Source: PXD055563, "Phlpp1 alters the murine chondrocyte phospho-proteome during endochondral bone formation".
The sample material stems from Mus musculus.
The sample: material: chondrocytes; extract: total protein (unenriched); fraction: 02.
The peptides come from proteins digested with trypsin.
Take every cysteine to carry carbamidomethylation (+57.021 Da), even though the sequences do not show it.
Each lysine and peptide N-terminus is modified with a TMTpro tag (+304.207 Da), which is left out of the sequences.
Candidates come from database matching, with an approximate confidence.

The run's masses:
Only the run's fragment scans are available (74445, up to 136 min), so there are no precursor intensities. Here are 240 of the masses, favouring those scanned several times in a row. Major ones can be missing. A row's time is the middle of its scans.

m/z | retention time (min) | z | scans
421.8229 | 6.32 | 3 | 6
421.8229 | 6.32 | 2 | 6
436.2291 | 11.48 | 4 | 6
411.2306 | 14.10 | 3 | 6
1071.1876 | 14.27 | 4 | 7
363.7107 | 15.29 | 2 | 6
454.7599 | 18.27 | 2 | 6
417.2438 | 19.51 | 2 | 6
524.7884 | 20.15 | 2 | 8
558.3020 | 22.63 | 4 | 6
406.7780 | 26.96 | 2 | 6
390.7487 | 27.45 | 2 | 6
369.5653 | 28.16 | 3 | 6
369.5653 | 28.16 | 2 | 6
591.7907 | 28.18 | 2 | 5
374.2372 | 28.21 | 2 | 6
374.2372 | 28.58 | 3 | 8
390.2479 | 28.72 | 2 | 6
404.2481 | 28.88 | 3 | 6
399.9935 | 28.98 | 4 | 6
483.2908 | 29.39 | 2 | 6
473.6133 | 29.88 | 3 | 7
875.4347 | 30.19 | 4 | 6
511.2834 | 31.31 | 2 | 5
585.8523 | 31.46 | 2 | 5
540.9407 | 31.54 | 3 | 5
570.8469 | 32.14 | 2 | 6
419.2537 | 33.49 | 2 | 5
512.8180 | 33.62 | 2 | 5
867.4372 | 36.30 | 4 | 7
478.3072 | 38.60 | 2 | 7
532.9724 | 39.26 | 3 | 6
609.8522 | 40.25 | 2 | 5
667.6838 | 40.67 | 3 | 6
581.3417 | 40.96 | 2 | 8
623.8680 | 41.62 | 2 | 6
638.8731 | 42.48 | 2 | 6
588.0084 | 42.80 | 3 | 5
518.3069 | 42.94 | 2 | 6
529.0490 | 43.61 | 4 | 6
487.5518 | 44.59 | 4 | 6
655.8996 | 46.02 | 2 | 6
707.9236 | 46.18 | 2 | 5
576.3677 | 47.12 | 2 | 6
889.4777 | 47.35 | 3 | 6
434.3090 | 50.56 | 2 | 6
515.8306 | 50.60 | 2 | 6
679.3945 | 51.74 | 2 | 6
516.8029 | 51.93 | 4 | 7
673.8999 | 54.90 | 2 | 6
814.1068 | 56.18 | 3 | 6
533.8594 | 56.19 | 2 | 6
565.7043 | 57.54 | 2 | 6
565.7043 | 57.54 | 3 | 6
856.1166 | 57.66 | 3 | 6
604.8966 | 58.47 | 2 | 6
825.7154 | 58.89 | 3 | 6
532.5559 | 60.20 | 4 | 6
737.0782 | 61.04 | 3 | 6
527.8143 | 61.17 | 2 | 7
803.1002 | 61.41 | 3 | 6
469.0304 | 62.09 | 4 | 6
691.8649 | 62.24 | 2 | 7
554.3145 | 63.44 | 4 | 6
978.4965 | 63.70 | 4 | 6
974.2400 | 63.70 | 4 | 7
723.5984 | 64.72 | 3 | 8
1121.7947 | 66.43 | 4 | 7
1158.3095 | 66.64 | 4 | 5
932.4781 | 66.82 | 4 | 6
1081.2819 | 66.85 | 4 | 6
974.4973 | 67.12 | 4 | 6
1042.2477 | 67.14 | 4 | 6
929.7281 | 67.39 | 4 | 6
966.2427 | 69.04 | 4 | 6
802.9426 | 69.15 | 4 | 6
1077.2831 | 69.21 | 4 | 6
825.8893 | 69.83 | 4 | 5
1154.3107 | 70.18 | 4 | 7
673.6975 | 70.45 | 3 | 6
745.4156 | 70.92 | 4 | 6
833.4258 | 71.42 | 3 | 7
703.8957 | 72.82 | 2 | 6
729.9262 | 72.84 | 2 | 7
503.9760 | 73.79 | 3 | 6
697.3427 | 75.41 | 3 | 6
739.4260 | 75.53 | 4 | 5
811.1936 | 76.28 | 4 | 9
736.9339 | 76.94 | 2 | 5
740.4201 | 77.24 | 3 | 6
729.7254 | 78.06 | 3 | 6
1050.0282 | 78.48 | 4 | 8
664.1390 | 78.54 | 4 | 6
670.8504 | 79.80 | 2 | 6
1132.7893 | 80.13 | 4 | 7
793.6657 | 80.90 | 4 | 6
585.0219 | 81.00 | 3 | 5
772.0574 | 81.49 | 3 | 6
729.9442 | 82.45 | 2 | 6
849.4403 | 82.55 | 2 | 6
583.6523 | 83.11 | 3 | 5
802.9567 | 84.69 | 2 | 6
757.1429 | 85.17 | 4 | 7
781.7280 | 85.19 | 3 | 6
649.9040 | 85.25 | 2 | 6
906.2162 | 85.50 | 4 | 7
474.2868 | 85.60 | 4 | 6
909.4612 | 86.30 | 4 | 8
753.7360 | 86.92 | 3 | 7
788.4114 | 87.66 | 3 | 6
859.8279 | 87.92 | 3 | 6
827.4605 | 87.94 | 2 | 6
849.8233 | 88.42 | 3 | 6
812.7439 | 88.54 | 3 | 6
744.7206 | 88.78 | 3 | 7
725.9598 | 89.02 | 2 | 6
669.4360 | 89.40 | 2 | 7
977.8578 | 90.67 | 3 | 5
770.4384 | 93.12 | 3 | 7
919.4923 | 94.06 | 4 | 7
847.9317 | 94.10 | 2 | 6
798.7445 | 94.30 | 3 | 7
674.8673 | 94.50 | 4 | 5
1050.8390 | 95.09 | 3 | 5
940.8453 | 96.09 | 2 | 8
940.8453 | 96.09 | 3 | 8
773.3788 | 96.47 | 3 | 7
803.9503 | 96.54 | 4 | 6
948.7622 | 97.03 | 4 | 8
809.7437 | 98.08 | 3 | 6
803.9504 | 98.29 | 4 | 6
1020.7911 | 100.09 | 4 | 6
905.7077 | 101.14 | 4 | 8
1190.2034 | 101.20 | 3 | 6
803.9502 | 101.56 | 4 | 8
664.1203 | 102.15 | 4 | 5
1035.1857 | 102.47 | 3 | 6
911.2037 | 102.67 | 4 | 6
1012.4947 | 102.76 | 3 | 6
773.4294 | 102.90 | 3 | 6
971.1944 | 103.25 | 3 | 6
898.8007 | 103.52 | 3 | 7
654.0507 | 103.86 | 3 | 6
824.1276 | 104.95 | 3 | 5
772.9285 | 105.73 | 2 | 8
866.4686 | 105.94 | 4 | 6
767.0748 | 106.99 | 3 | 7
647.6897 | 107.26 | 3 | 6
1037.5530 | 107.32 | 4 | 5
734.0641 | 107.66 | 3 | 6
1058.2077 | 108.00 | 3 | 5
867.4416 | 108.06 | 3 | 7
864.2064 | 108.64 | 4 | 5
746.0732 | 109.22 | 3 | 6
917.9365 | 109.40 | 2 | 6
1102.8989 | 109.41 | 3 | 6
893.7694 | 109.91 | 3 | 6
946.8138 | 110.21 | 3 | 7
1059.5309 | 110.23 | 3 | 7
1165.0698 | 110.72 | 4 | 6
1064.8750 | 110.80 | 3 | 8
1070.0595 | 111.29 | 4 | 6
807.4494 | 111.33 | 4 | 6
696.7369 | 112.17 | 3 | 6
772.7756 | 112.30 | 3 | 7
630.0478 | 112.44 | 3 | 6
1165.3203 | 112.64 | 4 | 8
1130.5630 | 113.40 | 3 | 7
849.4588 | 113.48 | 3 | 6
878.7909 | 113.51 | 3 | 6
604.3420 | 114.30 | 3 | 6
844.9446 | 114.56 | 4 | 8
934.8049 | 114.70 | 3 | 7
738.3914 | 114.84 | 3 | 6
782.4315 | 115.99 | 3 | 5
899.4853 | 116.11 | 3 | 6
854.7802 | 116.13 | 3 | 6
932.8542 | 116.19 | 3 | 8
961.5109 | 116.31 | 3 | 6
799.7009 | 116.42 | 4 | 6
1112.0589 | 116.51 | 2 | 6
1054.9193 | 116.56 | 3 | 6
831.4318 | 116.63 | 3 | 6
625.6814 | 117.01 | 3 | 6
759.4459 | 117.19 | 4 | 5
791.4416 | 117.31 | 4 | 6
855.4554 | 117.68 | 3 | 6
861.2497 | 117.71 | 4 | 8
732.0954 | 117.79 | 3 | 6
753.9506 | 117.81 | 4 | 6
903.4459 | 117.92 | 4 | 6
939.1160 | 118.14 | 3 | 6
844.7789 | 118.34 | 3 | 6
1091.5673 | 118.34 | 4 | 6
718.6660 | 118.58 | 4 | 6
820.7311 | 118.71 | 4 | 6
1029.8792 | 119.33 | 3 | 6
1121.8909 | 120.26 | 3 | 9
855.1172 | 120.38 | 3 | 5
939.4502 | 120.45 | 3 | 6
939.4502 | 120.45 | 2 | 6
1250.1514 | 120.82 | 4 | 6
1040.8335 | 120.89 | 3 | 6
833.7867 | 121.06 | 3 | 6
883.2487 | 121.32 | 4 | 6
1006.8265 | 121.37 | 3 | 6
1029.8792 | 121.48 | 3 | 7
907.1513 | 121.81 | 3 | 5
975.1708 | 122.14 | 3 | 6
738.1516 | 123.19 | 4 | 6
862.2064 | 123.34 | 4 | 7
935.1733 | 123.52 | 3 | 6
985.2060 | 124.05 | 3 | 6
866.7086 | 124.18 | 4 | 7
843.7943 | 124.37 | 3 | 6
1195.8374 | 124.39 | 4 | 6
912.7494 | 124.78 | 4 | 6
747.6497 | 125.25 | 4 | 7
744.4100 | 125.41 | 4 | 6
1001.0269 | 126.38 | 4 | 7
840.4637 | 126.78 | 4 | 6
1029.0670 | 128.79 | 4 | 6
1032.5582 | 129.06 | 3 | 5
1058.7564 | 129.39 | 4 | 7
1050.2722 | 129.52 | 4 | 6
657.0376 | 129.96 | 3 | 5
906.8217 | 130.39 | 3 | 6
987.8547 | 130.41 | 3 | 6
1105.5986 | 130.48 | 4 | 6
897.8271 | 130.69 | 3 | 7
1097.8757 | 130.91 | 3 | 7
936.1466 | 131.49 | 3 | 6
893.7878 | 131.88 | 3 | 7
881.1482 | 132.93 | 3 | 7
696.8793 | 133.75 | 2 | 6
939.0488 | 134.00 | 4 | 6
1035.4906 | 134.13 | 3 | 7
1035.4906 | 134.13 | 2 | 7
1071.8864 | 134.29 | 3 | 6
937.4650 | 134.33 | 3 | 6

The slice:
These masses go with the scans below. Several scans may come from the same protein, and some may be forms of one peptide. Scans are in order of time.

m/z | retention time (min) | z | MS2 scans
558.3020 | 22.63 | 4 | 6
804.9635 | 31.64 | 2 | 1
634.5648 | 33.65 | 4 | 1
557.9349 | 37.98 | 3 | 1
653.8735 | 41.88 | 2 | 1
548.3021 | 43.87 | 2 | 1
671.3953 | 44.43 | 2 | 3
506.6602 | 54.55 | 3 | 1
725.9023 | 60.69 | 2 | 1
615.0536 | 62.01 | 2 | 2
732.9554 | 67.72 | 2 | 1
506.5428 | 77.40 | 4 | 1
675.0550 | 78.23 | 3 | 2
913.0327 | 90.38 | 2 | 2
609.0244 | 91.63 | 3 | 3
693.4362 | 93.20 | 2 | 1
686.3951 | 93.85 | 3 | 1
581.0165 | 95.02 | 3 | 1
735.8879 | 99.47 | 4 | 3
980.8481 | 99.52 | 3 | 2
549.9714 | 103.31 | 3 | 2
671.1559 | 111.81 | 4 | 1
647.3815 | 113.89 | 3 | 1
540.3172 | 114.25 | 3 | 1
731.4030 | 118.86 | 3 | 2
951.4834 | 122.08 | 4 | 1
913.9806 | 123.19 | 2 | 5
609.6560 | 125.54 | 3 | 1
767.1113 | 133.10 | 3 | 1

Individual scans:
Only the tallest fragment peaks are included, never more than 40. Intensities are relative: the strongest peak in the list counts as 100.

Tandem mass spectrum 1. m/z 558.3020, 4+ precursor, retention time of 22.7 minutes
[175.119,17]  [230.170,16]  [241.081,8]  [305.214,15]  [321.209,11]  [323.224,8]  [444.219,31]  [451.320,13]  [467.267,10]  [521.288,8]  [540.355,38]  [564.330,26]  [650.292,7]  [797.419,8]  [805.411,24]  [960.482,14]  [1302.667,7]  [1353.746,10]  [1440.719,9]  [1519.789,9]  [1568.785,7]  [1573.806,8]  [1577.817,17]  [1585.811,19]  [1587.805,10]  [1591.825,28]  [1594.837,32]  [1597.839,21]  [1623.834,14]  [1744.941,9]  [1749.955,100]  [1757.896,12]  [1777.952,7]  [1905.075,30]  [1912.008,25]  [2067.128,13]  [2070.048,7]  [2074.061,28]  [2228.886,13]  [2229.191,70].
Best hit: not identified

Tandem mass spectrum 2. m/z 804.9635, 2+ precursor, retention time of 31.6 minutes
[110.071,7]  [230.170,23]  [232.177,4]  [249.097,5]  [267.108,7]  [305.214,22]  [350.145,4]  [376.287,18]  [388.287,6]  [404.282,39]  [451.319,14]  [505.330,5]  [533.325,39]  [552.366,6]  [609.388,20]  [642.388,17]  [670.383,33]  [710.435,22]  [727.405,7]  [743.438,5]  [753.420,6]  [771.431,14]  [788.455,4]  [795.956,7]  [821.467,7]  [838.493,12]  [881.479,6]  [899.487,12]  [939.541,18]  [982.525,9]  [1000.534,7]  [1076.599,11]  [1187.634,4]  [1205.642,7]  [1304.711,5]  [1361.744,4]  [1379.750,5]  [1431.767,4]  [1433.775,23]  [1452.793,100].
Best hit: VEHTQTGTK [99%]
From: Glycogen phosphorylase, liver form (Pygl, Q9ET01)
Peak annotations:
imm H 110.071
int(EH-H2O) 249.097
int(EH) 267.108
cleaved tag 305.214
a1+ 376.287
b1+ 404.282
y1+ 451.319
a2+ 505.330
b2+ 533.325
y2+ 552.366
y3+ 609.388
a3+ 642.388
b3+ 670.383
y4+ 710.435
a4+ 743.438
b4-H2O+ 753.420
b4+ 771.431
precursor-H2O++ 795.956
y5-NH3+ 821.467
y5+ 838.493
b5-H2O+ 881.479
b5+ 899.487
y6+ 939.541
b6-H2O+ 982.525
b6+ 1000.534
y7+ 1076.599
y8-H2O+ 1187.634
y8+ 1205.642

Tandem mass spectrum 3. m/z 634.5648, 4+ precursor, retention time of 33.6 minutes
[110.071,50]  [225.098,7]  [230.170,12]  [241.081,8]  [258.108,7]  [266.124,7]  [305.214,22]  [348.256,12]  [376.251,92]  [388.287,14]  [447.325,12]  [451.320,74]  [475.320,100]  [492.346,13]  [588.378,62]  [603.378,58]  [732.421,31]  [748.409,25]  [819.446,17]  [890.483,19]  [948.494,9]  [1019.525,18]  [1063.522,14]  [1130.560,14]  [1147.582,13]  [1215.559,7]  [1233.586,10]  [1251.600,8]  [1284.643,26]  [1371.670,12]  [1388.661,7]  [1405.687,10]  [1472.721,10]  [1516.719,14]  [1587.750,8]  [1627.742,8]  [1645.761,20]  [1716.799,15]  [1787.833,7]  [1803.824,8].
Best hit: AVQETDDTSHQEAACHK [99%]
From: Alpha-1-antiproteinase (SERPINA1, P34955, Bos taurus), a common contaminant
Peak annotations:
imm H 110.071
int(SH) 225.098
int(QE) 258.108
int(HQ) 266.124
cleaved tag 305.214
a1+ 348.256
b1+ 376.251
a2+ 447.325
y1+ 451.320
b2+ 475.320
y2+ 588.378
b3+ 603.378
b4+ 732.421
y3+ 748.409
y4+ 819.446
y5+ 890.483
b6+ 948.494
y6+ 1019.525
b7+ 1063.522
y7-NH3+ 1130.560
y7+ 1147.582
b9-H2O+ 1233.586
b9+ 1251.600
y8+ 1284.643
y9+ 1371.670
b10+ 1388.661
y10+ 1472.721
b11+ 1516.719
y11+ 1587.750
b12-H2O+ 1627.742
b12+ 1645.761
b13+ 1716.799
b14+ 1787.833
y13+ 1803.824

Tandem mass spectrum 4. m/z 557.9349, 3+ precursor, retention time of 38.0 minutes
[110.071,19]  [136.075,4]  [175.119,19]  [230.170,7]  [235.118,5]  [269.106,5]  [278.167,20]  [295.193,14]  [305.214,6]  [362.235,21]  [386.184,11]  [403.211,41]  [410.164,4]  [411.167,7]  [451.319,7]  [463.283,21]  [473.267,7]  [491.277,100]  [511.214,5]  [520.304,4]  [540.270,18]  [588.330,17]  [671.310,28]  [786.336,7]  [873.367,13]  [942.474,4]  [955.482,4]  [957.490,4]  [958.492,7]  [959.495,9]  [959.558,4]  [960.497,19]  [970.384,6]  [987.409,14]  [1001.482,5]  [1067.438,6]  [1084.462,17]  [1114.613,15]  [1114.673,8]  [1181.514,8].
Best hit: GEPPNSDMHPMR [99%]
From: Serine/threonine-protein kinase 26 (Stk26, Q99JT2)
Peak annotations:
imm H 110.071
y1+ 175.119
int(HP) 235.118
int(MH) 269.106
cleaved tag 305.214
b1+ 362.235
y3-NH3+ 386.184
y3+ 403.211
a2+ 463.283
b2-H2O+ 473.267
b2+ 491.277
int(PPNSD) 511.214
y4+ 540.270
b3+ 588.330
y5+ 671.310
y6+ 786.336
y7+ 873.367
y8-NH3+ 970.384
y8+ 987.409
b7+ 1001.482
y9-NH3+ 1067.438
y9+ 1084.462
y10+ 1181.514

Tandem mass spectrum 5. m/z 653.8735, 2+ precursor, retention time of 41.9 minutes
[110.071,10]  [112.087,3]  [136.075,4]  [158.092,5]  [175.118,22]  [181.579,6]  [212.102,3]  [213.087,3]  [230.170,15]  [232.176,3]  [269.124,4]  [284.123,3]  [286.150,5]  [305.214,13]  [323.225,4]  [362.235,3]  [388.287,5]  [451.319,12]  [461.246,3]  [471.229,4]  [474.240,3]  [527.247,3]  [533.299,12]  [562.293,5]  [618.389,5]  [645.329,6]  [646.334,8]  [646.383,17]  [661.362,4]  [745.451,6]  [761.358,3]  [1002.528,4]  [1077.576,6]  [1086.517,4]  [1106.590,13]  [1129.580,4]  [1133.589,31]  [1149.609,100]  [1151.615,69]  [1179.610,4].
Best hit: GGNLVTGTQR [99%]
From: Protein KHNYN (Khnyn, Q80U38)
Peak annotations:
imm R-NH3 112.087
y1-NH3+ 158.092
y1+ 175.118
y2-NH3+ 286.150
cleaved tag 305.214
b1+ 362.235
y4+ 461.246
b3+ 533.299
y5+ 562.293
a4+ 618.389
b4+ 646.383
y6+ 661.362
b5+ 745.451

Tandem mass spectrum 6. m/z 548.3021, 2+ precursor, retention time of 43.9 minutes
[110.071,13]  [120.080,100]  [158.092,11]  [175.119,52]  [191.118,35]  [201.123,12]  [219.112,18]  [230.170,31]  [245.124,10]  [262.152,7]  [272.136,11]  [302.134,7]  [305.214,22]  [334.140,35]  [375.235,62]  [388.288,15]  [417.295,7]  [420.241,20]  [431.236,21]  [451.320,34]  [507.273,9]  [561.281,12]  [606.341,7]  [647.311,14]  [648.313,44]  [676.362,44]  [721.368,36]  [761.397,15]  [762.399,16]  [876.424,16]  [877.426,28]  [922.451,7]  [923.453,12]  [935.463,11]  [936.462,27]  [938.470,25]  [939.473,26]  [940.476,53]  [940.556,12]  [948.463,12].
Best hit: DSVDLSR [98%]
From: Activating signal cointegrator 1 complex subunit 2 (Ascc2, Q91WR3)
Peak annotations:
y1-NH3+ 158.092
y1+ 175.119
y2-NH3+ 245.124
y2+ 262.152
int(SVD) 302.134
cleaved tag 305.214
y3+ 375.235
b1+ 420.241
b2+ 507.273
b3+ 606.341
y6+ 676.362
b4+ 721.368

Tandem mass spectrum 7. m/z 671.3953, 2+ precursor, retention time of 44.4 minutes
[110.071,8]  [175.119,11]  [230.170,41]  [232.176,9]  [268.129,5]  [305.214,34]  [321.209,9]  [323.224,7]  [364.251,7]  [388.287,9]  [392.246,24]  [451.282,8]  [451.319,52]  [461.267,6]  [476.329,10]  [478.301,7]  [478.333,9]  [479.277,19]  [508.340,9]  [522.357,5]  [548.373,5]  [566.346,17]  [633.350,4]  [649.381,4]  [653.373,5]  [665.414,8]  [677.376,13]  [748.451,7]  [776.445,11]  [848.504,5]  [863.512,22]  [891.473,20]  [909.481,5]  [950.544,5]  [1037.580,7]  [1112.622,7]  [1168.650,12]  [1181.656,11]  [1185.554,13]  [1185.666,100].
Best hit: SSPTVDK [98%]
From: Chloride channel CLIC-like protein 1 (Clcc1, Q99LI2)
Peak annotations:
cleaved tag 305.214
a1+ 364.251
b1+ 392.246
a2+ 451.282
y1+ 451.319
b2-H2O+ 461.267
b2+ 479.277
y2+ 566.346
a4+ 649.381
y3+ 665.414
b4+ 677.376
y4-H2O+ 748.451
b5+ 776.445
y5+ 863.512
b6+ 891.473
y6+ 950.544

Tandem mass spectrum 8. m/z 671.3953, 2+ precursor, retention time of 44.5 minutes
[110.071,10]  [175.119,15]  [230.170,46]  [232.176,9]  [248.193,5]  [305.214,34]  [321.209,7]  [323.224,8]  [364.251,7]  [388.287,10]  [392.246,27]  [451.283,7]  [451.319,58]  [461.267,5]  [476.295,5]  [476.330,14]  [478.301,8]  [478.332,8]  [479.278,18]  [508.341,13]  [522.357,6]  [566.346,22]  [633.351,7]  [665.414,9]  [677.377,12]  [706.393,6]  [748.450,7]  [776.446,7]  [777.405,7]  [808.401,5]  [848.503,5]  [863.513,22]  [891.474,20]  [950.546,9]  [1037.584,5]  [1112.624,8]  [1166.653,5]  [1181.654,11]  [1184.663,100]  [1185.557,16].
Same precursor as scan 7 and at about the same time. Shared peaks include that scan's b4+, b5+, b6+, y1+, y2+, y3+, y5+ and y6+.
Best hit: SSPTVDK [98%]
From: Chloride channel CLIC-like protein 1 (Clcc1, Q99LI2)
Peak annotations:
cleaved tag 305.214
a1+ 364.251
b1+ 392.246
a2+ 451.283
y1+ 451.319
b2-H2O+ 461.267
b2+ 479.278
y2+ 566.346
y3+ 665.414
b4+ 677.377
y4-H2O+ 748.450
b5+ 776.446
y5+ 863.513
b6+ 891.474
y6+ 950.546

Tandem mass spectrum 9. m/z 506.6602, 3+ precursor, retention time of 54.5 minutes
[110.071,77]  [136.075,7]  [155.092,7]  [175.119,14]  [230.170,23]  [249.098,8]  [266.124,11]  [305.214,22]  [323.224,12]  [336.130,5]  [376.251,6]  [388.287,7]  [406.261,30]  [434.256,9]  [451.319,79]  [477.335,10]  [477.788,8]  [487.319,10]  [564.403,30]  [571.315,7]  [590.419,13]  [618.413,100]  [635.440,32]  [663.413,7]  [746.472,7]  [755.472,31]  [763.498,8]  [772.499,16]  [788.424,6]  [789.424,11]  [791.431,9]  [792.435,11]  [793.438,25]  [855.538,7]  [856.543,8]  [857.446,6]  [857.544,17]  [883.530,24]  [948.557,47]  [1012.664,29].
Best hit: TVIHQAIK [99%]
From: Pseudouridylate synthase 7 homolog (Pus7, Q91VU7)
Peak annotations:
imm H 110.071
int(HQ) 266.124
cleaved tag 305.214
b1+ 406.261
y1+ 451.319
a2+ 477.335
b6++ 477.788
b2-H2O+ 487.319
y2+ 564.403
a3+ 590.419
b3+ 618.413
y3+ 635.440
y4-NH3+ 746.472
b4+ 755.472
y4+ 763.498
a5+ 855.538
b5+ 883.530

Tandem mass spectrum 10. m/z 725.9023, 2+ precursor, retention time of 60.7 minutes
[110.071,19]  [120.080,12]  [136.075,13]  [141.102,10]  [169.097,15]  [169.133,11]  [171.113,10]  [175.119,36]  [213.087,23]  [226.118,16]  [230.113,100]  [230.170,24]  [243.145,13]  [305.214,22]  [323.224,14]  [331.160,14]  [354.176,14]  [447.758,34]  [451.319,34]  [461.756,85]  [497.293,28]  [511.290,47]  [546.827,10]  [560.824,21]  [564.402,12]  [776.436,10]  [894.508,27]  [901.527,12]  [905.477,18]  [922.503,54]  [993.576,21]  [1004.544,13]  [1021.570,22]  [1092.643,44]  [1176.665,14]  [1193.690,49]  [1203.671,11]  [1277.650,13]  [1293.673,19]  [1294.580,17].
Best hit: RGFQEVVTPN [75%]
From: Threonine--tRNA ligase 1, cytoplasmic (Tars1, Q9D0R2), if the peptide is right
Peak annotations:
imm F 120.080
y2-NH3+ 213.087
y2+ 230.113
cleaved tag 305.214
y3+ 331.160
b5++ 461.756
b6++ 511.290
b7++ 560.824
b4-NH3+ 776.436
a5+ 894.508
b5-NH3+ 905.477
b5+ 922.503
a6+ 993.576
b6-NH3+ 1004.544
b6+ 1021.570
b8-H2O+ 1203.671

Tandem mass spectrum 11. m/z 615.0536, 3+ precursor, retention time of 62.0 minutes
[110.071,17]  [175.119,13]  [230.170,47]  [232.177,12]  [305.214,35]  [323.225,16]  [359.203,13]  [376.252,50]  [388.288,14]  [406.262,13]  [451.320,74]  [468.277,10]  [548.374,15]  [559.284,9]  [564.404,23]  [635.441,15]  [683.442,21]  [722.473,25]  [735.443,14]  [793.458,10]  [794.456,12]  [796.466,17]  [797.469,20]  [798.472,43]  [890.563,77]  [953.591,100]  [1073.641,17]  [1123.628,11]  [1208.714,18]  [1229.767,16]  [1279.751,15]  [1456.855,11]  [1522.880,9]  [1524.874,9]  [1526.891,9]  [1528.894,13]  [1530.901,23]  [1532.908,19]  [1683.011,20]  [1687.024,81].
Best hit: TKDPASALK [99%]
From: Pseudouridylate synthase 7 homolog (Pus7, Q91VU7)
Peak annotations:
cleaved tag 305.214
b1+ 406.262
y1+ 451.320
y2+ 564.404
y3+ 635.441
y4+ 722.473
y6+ 890.563
b3+ 953.591
b6+ 1208.714
b7+ 1279.751

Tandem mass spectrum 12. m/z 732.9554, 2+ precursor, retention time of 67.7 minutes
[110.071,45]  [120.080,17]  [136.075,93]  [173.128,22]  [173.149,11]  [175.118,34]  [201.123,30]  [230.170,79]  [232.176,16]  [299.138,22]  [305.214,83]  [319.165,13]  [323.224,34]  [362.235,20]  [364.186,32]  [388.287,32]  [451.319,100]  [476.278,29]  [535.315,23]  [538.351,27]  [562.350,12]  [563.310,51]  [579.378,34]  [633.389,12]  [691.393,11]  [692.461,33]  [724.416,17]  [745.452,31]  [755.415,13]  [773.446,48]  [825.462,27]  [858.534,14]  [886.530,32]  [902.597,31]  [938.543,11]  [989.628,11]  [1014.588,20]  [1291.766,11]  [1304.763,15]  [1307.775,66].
Best hit: GNSPLLQK [99%]
From: Activating signal cointegrator 1 complex subunit 2 (Ascc2, Q91WR3)
Peak annotations:
cleaved tag 305.214
b1+ 362.235
y1+ 451.319
b2+ 476.278
a3+ 535.315
y2-NH3+ 562.350
b3+ 563.310
y2+ 579.378
y3+ 692.461
a5+ 745.452
b5+ 773.446
a6+ 858.534
b6+ 886.530
y5+ 902.597
y6+ 989.628
b7+ 1014.588

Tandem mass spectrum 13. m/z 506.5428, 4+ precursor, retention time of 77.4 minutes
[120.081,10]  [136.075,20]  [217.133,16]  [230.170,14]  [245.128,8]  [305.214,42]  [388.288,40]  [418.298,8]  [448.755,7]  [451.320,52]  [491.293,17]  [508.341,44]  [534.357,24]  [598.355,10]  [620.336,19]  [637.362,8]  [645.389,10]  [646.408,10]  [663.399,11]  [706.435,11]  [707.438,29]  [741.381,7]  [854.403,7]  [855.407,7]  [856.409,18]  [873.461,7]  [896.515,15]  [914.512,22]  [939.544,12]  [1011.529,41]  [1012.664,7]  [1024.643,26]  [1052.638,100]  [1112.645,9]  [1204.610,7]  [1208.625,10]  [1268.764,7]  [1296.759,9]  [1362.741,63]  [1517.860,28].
Best hit: WEKPFEM(ox)K [99%]
From: Alpha-1-antiproteinase (SERPINA1, P34955, Bos taurus), a common contaminant
Peak annotations:
imm F 120.081
cleaved tag 305.214
y1+ 451.320
b1+ 491.293
y2-CH4SO+ 534.357
y2+ 598.355
b2+ 620.336
y3-CH4SO+ 663.399
a3+ 1024.643
b3+ 1052.638
a5+ 1268.764
b5+ 1296.759

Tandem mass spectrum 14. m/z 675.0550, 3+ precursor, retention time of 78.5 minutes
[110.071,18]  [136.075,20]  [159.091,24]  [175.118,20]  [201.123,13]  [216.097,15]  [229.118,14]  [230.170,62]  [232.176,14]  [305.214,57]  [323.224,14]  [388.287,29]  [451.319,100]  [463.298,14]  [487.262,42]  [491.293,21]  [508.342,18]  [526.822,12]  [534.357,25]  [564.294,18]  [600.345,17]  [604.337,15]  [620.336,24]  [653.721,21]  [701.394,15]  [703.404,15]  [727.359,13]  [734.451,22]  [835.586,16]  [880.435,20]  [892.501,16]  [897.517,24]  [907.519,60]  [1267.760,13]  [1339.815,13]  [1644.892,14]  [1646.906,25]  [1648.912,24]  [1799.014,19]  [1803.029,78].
The same neutral mass as scan 13, at another charge. Recurring here: scan 13's b1+, b2+ and y1+.
Best hit: WEKPFEM(ox)K [98%]
From: Alpha-1-antiproteinase (SERPINA1, P34955, Bos taurus), a common contaminant
Peak annotations:
imm W 159.091
cleaved tag 305.214
y1+ 451.319
a1+ 463.298
b1+ 491.293
b3++ 526.822
y2-CH4SO+ 534.357
b2+ 620.336
precursor-CH4SO+++ 653.721
y5-CH4SO+ 907.519
y6-CH4SO+ 1339.815

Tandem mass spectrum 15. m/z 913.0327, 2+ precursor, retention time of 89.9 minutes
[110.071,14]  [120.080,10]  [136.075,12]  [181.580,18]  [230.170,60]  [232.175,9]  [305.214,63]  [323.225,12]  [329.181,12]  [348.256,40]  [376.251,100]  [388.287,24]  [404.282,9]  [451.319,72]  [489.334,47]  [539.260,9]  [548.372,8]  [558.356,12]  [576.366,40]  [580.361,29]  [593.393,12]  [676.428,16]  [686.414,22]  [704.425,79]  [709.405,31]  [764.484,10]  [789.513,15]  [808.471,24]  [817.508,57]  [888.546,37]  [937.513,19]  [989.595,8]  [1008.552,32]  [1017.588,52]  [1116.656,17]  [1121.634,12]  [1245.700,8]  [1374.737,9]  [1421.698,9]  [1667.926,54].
Best hit: ALSQLAEVEEK [99%]
From: Sorting nexin-2 (Snx2, Q9CWK8) (or a close relative)
Peak annotations:
cleaved tag 305.214
int(LSQ) 329.181
a1+ 348.256
b1+ 376.251
y1+ 451.319
b2+ 489.334
a3+ 548.372
b3-H2O+ 558.356
b3+ 576.366
y2+ 580.361
a4+ 676.428
b4-H2O+ 686.414
b4+ 704.425
y3+ 709.405
a5+ 789.513
y4+ 808.471
b5+ 817.508
b6+ 888.546
y5+ 937.513
a7+ 989.595
y6+ 1008.552
b7+ 1017.588
b8+ 1116.656
y7+ 1121.634
b9+ 1245.700
b10+ 1374.737

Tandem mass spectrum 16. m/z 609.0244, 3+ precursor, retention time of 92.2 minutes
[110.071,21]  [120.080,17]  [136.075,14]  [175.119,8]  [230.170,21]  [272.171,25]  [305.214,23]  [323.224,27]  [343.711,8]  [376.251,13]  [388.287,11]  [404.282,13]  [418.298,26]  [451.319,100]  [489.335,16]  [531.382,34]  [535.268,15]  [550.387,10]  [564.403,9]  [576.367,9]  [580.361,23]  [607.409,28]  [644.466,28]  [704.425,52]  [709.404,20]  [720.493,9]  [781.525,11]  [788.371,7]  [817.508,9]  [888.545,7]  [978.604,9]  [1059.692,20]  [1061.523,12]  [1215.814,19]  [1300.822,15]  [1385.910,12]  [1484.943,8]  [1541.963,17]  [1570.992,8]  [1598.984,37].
Same neutral mass as scan 15, in a different charge state, but 2 min later. Recurring here: that scan's b2+, b3+, b4+, b5+, b6+, y1+, y2+ and y3+.
Best hit: ALSQLAEVEEK [99%]
From: Sorting nexin-2 (Snx2, Q9CWK8) (or a close relative)
Peak annotations:
cleaved tag 305.214
b1+ 376.251
y1+ 451.319
b2+ 489.335
b3+ 576.367
y2+ 580.361
b4+ 704.425
y3+ 709.404
b5+ 817.508
b6+ 888.545

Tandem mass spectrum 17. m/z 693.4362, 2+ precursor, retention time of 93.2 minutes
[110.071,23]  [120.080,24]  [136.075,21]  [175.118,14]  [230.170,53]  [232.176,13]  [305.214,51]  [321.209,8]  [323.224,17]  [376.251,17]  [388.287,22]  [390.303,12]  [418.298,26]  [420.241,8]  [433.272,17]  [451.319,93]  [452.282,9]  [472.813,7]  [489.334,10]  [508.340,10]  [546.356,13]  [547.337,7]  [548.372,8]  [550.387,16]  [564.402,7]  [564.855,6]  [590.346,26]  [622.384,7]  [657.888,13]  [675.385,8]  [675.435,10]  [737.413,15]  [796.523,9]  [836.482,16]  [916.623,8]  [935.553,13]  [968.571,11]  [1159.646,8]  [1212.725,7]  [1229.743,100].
Best hit: IGDFVVK [98%]
From: Sorbitol dehydrogenase (Sord, Q64442)
Peak annotations:
imm F 120.080
cleaved tag 305.214
a1+ 390.303
b1+ 418.298
y1+ 451.319
y2+ 550.387
b3+ 590.346
b4+ 737.413
y4+ 796.523
b5+ 836.482
b6+ 935.553
y6+ 968.571

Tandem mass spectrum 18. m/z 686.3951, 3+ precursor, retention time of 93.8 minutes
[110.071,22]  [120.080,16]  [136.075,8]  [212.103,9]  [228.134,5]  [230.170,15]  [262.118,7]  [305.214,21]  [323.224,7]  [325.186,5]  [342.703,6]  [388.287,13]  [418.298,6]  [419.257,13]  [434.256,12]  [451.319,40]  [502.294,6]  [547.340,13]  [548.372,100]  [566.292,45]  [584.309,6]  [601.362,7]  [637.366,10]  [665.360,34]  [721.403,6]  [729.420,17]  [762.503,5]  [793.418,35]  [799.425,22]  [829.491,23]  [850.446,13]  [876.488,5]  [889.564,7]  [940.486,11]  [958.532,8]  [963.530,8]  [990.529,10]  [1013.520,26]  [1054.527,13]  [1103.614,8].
Best hit: NM(ox)VQFNLQTLPK [99%]
From: Eukaryotic translation initiation factor 3 subunit D (Eif3d, O70194)
Peak annotations:
imm F 120.080
int(VQ) 228.134
int(FN) 262.118
cleaved tag 305.214
b1+ 419.257
y1+ 451.319
b2-CH4SO+ 502.294
y2+ 548.372
b2+ 566.292
b3-CH4SO+ 601.362
a3+ 637.366
b3+ 665.360
b4-CH4SO+ 729.420
y4+ 762.503
b4+ 793.418
b5-CH4SO+ 876.488
b5+ 940.486
b6-CH4SO+ 990.529
b6+ 1054.527
b7-CH4SO+ 1103.614

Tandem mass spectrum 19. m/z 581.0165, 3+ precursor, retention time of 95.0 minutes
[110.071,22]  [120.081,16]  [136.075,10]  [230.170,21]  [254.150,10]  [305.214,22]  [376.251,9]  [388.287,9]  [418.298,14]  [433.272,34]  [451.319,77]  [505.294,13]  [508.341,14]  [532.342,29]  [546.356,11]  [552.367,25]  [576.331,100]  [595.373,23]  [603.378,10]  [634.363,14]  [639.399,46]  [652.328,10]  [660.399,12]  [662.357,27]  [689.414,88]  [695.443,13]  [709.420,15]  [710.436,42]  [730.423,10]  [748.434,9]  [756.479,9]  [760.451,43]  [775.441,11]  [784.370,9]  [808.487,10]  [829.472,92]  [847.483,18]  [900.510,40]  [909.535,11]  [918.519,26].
Best hit: AEALASAIASTK [99%]
From: Armadillo repeat-containing protein 1 (Armc1, Q9D7A8)
Peak annotations:
cleaved tag 305.214
b1+ 376.251
y1+ 451.319
b2+ 505.294
y2+ 552.367
b3+ 576.331
y3+ 639.399
b4+ 689.414
y4+ 710.436
b5+ 760.451
b6-H2O+ 829.472
b6+ 847.483
b7-H2O+ 900.510
b7+ 918.519

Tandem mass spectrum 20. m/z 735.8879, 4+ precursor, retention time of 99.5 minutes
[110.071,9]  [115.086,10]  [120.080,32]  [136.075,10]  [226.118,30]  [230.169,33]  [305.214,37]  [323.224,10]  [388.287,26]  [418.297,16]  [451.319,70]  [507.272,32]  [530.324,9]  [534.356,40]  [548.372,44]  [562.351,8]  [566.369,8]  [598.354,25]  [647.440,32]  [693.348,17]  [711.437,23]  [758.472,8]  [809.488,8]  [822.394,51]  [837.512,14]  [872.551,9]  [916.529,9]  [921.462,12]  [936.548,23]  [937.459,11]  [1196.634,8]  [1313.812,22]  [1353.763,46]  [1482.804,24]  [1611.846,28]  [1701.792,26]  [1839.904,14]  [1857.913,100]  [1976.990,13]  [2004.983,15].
Best hit: SDWEVKEEMDFPQLM(ox)K [99%]
From: Eukaryotic translation initiation factor 3 subunit D (Eif3d, O70194)
Peak annotations:
imm F 120.080
int(PQ) 226.118
cleaved tag 305.214
y1+ 451.319
b2+ 507.272
y2-CH4SO+ 534.356
int(KE) 562.351
y2+ 598.354
y3-CH4SO+ 647.440
b3+ 693.348
y3+ 711.437
b4+ 822.394
y5-CH4SO+ 872.551
b5+ 921.462
y5+ 936.548
b6+ 1353.763
b7+ 1482.804
b8+ 1611.846
b10-H2O+ 1839.904
b10+ 1857.913
a11+ 1976.990
b11+ 2004.983

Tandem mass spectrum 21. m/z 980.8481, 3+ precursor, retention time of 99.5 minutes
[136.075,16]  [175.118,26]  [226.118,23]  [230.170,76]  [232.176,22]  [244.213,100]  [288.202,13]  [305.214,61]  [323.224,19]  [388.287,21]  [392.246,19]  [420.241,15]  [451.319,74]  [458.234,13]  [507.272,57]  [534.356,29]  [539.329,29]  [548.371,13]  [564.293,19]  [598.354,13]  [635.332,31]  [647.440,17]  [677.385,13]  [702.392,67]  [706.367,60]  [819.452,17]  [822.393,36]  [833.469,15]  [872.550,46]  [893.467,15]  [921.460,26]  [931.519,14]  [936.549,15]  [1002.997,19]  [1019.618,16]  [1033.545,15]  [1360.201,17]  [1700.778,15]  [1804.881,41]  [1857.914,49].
The same neutral mass as scan 20, at another charge and at about the same time. Recurring here: scan 20's b2+, b4+, b5+, b10+, y1+, y2+ and y5+.
Best hit: SDWEVKEEMDFPQLM(ox)K [99%]
From: Eukaryotic translation initiation factor 3 subunit D (Eif3d, O70194)
Peak annotations:
cleaved tag 305.214
b1+ 392.246
y1+ 451.319
b2+ 507.272
y2-CH4SO+ 534.356
y2+ 598.354
y3-CH4SO+ 647.440
b6++ 677.385
b4+ 822.393
y5-CH4SO+ 872.550
a5+ 893.467
b5+ 921.460
y5+ 936.549
b11++ 1002.997
y6-CH4SO+ 1019.618
b10+ 1857.914

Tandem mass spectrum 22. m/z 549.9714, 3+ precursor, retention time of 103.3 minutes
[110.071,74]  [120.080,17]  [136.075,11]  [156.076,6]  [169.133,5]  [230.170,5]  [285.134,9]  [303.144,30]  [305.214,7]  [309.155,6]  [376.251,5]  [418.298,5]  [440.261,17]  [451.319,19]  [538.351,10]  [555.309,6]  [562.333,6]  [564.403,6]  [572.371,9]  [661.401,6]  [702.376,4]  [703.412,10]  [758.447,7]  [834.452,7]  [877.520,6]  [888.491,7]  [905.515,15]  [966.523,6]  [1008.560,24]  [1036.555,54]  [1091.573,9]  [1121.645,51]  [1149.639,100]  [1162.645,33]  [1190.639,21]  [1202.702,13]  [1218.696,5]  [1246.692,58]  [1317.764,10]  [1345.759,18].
Best hit: ARPEFMLPVHF [99%]
From: Glycogen phosphorylase, liver form (Pygl, Q9ET01)
Peak annotations:
imm H 110.071
imm F 120.080
y2-H2O+ 285.134
y2+ 303.144
cleaved tag 305.214
b1+ 376.251
b4+ 758.447
a5+ 877.520
b5-NH3+ 888.491
b5+ 905.515
a6+ 1008.560
b6+ 1036.555
a7+ 1121.645
b7+ 1149.639
a8+ 1218.696
b8+ 1246.692
a9+ 1317.764
b9+ 1345.759

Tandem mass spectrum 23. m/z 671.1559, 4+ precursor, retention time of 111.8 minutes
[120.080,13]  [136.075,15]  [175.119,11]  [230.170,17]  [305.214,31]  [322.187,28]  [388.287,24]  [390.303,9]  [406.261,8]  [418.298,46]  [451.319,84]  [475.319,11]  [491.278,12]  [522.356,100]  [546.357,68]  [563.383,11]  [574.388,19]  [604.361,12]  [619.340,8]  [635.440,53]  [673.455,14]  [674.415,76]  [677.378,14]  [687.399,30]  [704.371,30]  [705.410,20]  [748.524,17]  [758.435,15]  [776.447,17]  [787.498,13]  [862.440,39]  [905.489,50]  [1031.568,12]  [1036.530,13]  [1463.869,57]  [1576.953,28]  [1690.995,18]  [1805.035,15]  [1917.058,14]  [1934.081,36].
Best hit: LQQLEDKLNNELLAK [99%]
From: Alpha-1-antiproteinase (SERPINA1, P34955, Bos taurus), a common contaminant
Peak annotations:
cleaved tag 305.214
a1+ 390.303
b1+ 418.298
y1+ 451.319
y2+ 522.356
b2+ 546.357
y3+ 635.440
b3+ 674.415
int(EDK) 677.378
y4+ 748.524
b4+ 787.498
b6+ 1031.568
b7+ 1463.869
b8+ 1576.953
b9+ 1690.995
b10+ 1805.035
b11-NH3+ 1917.058
b11+ 1934.081

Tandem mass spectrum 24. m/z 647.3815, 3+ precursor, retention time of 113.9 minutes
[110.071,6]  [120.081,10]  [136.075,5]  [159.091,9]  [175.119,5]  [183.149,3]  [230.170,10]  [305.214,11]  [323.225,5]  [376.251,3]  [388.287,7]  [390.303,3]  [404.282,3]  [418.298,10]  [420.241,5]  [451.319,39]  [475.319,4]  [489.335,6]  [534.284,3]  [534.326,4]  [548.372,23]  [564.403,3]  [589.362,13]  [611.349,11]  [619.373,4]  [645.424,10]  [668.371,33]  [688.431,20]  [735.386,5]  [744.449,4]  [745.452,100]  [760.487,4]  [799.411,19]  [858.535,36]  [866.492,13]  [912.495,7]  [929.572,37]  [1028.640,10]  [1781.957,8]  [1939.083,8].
Best hit: GLGGVGLAVIMGCK [98%]
From: Alcohol dehydrogenase class-3 (Adh5, P28474)
Peak annotations:
cleaved tag 305.214
y1+ 451.319
b2+ 475.319
b4+ 589.362
y2+ 611.349
y3+ 668.371
b5+ 688.431
b6+ 745.452
y4+ 799.411
b7+ 858.535
y5+ 912.495
b8+ 929.572
b9+ 1028.640

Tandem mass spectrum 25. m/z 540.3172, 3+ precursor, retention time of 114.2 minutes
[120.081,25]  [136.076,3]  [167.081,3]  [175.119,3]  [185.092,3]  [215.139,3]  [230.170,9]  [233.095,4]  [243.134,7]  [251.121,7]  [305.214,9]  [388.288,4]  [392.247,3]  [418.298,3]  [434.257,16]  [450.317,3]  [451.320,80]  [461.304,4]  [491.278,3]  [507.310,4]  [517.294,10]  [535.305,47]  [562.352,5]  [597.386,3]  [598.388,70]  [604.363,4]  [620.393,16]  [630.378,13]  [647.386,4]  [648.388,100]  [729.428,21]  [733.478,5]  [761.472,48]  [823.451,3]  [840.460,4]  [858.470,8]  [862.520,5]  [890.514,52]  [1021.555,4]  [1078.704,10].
Best hit: ETLLEMFK [99%]
From: Threonine--tRNA ligase 1, cytoplasmic (Tars1, Q9D0R2)
Peak annotations:
imm F 120.081
int(TL) 215.139
int(LE) 243.134
cleaved tag 305.214
b1+ 434.257
y1+ 451.320
a2+ 507.310
b2-H2O+ 517.294
b2+ 535.305
y2+ 598.388
a3+ 620.393
b3-H2O+ 630.378
b3+ 648.388
y3+ 729.428
a4+ 733.478
b4+ 761.472
y4-H2O+ 840.460
y4+ 858.470
a5+ 862.520
b5+ 890.514
b6+ 1021.555

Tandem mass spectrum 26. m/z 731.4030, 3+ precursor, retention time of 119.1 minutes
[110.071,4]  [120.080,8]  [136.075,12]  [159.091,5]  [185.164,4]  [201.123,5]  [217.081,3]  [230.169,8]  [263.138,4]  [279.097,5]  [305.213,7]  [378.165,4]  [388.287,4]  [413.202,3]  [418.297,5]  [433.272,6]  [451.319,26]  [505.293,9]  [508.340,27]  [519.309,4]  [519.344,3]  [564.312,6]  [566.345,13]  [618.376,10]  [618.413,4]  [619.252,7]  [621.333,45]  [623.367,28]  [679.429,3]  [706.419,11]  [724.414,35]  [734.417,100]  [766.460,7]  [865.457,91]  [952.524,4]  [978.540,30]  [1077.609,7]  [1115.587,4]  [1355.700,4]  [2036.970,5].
Best hit: GAMGIMLVYDITN(deam)GK [99%]
From: Ras-related protein Rab-10 (Rab10, P61027)
Peak annotations:
imm Y 136.075
int(TN(deam)) 217.081
int(VY) 263.138
int(YD) 279.097
cleaved tag 305.213
int(VYD) 378.165
b2+ 433.272
y1+ 451.319
y2+ 508.340
b3+ 564.312
b4+ 621.333
y3+ 623.367
a5+ 706.419
y4+ 724.414
b5+ 734.417
b6+ 865.457
y6+ 952.524
b7+ 978.540
b8+ 1077.609
y7+ 1115.587
b10+ 1355.700

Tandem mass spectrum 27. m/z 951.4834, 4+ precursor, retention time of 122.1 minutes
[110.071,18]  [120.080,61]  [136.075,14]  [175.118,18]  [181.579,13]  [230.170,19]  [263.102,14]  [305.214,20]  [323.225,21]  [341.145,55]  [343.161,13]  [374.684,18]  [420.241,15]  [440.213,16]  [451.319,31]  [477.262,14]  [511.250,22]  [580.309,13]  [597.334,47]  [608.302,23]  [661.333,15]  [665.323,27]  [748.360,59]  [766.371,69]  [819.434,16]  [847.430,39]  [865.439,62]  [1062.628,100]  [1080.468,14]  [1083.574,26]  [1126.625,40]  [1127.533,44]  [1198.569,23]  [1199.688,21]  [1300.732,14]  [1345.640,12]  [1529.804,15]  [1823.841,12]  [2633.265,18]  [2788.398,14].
Best hit: DGMGTVFDAFPDQVAIQLNDTHPALAIPELM(ox)R [90%]
From: Glycogen phosphorylase, liver form (Pygl, Q9ET01)
Peak annotations:
imm H 110.071
imm F 120.080
y1+ 175.118
int(FD) 263.102
cleaved tag 305.214
int(PDQ) 341.145
int(DQV) 343.161
b1+ 420.241
int(PDQV) 440.213
b2+ 477.262
int(PDQVA) 511.250
a3+ 580.309
y5-CH4SO+ 597.334
b3+ 608.302
y5+ 661.333
b4+ 665.323
b5-H2O+ 748.360
b5+ 766.371
b6-H2O+ 847.430
b6+ 865.439
y10-CH4SO+ 1062.628
y10+ 1126.625
b8+ 1127.533
b9+ 1198.569
y11-CH4SO+ 1199.688
y12-CH4SO+ 1300.732
b10+ 1345.640
y14-CH4SO+ 1529.804

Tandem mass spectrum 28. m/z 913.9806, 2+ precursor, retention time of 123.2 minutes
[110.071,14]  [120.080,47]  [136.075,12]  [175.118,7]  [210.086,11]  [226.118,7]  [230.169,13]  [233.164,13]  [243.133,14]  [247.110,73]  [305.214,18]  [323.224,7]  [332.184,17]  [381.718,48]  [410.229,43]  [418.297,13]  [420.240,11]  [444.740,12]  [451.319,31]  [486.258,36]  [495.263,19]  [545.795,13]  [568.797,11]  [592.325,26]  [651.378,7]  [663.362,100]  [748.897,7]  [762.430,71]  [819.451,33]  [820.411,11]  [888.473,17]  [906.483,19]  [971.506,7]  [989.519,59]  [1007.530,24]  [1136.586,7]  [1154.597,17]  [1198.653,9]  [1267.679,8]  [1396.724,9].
Best hit: GTEAVGSTFLEAIPM [99%]
From: Alpha-1-antiproteinase (SERPINA1, P34955, Bos taurus), a common contaminant
Peak annotations:
imm F 120.080
int(LE) 243.133
y2+ 247.110
cleaved tag 305.214
b3+ 592.325
b4+ 663.362
b5+ 762.430
b6+ 819.451
b7-H2O+ 888.473
b7+ 906.483
b8-H2O+ 989.519
b8+ 1007.530
b9-H2O+ 1136.586
b9+ 1154.597
b10+ 1267.679
b11+ 1396.724

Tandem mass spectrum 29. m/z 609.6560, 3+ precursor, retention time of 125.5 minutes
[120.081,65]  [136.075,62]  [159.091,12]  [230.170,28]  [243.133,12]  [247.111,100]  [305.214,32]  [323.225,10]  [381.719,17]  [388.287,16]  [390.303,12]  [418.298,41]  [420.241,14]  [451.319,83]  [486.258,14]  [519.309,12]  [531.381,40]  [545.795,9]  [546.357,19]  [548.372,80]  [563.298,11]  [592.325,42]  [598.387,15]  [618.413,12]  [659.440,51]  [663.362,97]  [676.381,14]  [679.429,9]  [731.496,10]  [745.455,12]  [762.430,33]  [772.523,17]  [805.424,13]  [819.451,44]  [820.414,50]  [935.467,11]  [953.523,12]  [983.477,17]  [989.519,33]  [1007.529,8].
Same neutral mass as scan 28, in a different charge state, but 2 min later. Recurring here: scan 28's b3+, b4+, b5+, b6+, b8+ and y2+.
Best hit: GTEAVGSTFLEAIPM [90%]
From: Alpha-1-antiproteinase (SERPINA1, P34955, Bos taurus), a common contaminant
Peak annotations:
imm F 120.081
y2+ 247.111
cleaved tag 305.214
b3+ 592.325
b4+ 663.362
b5+ 762.430
b6+ 819.451
b8-H2O+ 989.519
b8+ 1007.529

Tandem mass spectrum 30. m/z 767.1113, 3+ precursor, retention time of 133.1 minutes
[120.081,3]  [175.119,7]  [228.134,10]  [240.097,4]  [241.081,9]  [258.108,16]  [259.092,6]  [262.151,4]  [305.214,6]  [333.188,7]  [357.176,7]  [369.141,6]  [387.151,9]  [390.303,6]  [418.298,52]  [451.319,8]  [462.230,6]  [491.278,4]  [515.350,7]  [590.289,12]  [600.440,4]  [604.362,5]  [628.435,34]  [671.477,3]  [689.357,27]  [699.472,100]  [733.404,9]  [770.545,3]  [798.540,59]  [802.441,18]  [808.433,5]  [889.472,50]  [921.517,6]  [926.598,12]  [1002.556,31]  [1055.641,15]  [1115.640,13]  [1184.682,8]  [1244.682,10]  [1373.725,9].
Best hit: LPLAVQEELLSLVQEASR [99%]
From: Protein KHNYN (Khnyn, Q80U38)
Peak annotations:
y1+ 175.119
int(VQ) 228.134
int(QE-H2O) 240.097
int(EE-H2O) 241.081
int(QE) 258.108
int(EE) 259.092
y2+ 262.151
cleaved tag 305.214
y3+ 333.188
int(VQE) 357.176
int(QEE-H2O) 369.141
int(QEE) 387.151
a1+ 390.303
b1+ 418.298
y4+ 462.230
b2+ 515.350
y5+ 590.289
a3+ 600.440
b3+ 628.435
a4+ 671.477
y6+ 689.357
b4+ 699.472
a5+ 770.545
b5+ 798.540
y7+ 802.441
y8+ 889.472
b6+ 926.598
y9+ 1002.556
b7+ 1055.641
y10+ 1115.640
b8+ 1184.682
y11+ 1244.682
y12+ 1373.725

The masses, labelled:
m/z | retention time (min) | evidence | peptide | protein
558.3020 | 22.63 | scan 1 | unknown | -
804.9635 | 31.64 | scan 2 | VEHTQTGTK | Pygl
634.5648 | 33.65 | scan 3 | AVQETDDTSHQEAACHK | SERPINA1 of Bos taurus, a contaminant
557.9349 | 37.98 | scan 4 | GEPPNSDMHPMR | Stk26
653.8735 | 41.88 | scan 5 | GGNLVTGTQR | Khnyn
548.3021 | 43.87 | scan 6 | DSVDLSR | Ascc2
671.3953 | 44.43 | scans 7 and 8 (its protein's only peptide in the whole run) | SSPTVDK | Clcc1 (rests on one peptide)
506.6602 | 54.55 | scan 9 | TVIHQAIK | Pus7
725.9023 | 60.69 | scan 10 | RGFQEVVTPN (uncertain) | Tars1, if the peptide is right
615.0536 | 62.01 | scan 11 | TKDPASALK | Pus7
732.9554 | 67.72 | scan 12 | GNSPLLQK | Ascc2
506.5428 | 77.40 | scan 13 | WEKPFEM(ox)K | SERPINA1 of Bos taurus, a contaminant
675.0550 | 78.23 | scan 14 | WEKPFEM(ox)K | SERPINA1 of Bos taurus, a contaminant
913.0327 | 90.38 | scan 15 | ALSQLAEVEEK | Snx2 (or a close relative)
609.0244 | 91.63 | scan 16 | ALSQLAEVEEK | Snx2 (or a close relative)
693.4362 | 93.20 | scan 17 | IGDFVVK | Sord
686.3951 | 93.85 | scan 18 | NM(ox)VQFNLQTLPK | Eif3d
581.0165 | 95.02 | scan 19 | AEALASAIASTK | Armc1
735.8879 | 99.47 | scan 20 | SDWEVKEEMDFPQLM(ox)K | Eif3d
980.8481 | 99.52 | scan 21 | SDWEVKEEMDFPQLM(ox)K | Eif3d
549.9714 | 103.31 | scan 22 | ARPEFMLPVHF | Pygl
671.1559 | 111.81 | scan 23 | LQQLEDKLNNELLAK | SERPINA1 of Bos taurus, a contaminant
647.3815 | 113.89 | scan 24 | GLGGVGLAVIMGCK | Adh5
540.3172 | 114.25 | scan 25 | ETLLEMFK | Tars1
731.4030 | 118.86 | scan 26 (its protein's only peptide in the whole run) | GAMGIMLVYDITN(deam)GK | Rab10 (rests on one peptide)
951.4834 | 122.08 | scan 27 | DGMGTVFDAFPDQVAIQLNDTHPALAIPELM(ox)R | Pygl
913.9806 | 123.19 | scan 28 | GTEAVGSTFLEAIPM | SERPINA1 of Bos taurus, a contaminant
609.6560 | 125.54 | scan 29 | GTEAVGSTFLEAIPM | SERPINA1 of Bos taurus, a contaminant
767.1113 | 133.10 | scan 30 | LPLAVQEELLSLVQEASR | Khnyn

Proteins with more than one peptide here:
- Scans 2, 22 and 27: 3 peptides of Glycogen phosphorylase, liver form (Pygl, Q9ET01). These scans cover residues 193-203, 207-215 and 321-352 of its 850 residues.
- Scans 3, 13, 14, 23, 28 and 29: 4 peptides of Alpha-1-antiproteinase (SERPINA1, P34955, Bos taurus), a common contaminant. These scans cover residues 31-47, 216-223, 282-296 and 366-380 of its 416 residues.
- Scans 5 and 30: 2 peptides of Protein KHNYN (Khnyn, Q80U38). These scans cover residues 182-199 and 399-408 of its 671 residues.
- Scans 6 and 12: 2 peptides of Activating signal cointegrator 1 complex subunit 2 (Ascc2, Q91WR3). These scans cover residues 171-178 and 549-555 of its 749 residues.
- Scans 9 and 11: 2 peptides of Pseudouridylate synthase 7 homolog (Pus7, Q91VU7). These scans cover residues 204-211 and 427-435 of its 660 residues.
- Scans 18, 20 and 21: 2 peptides of Eukaryotic translation initiation factor 3 subunit D (Eif3d, O70194). These scans cover residues 113-124 and 166-181 of its 548 residues.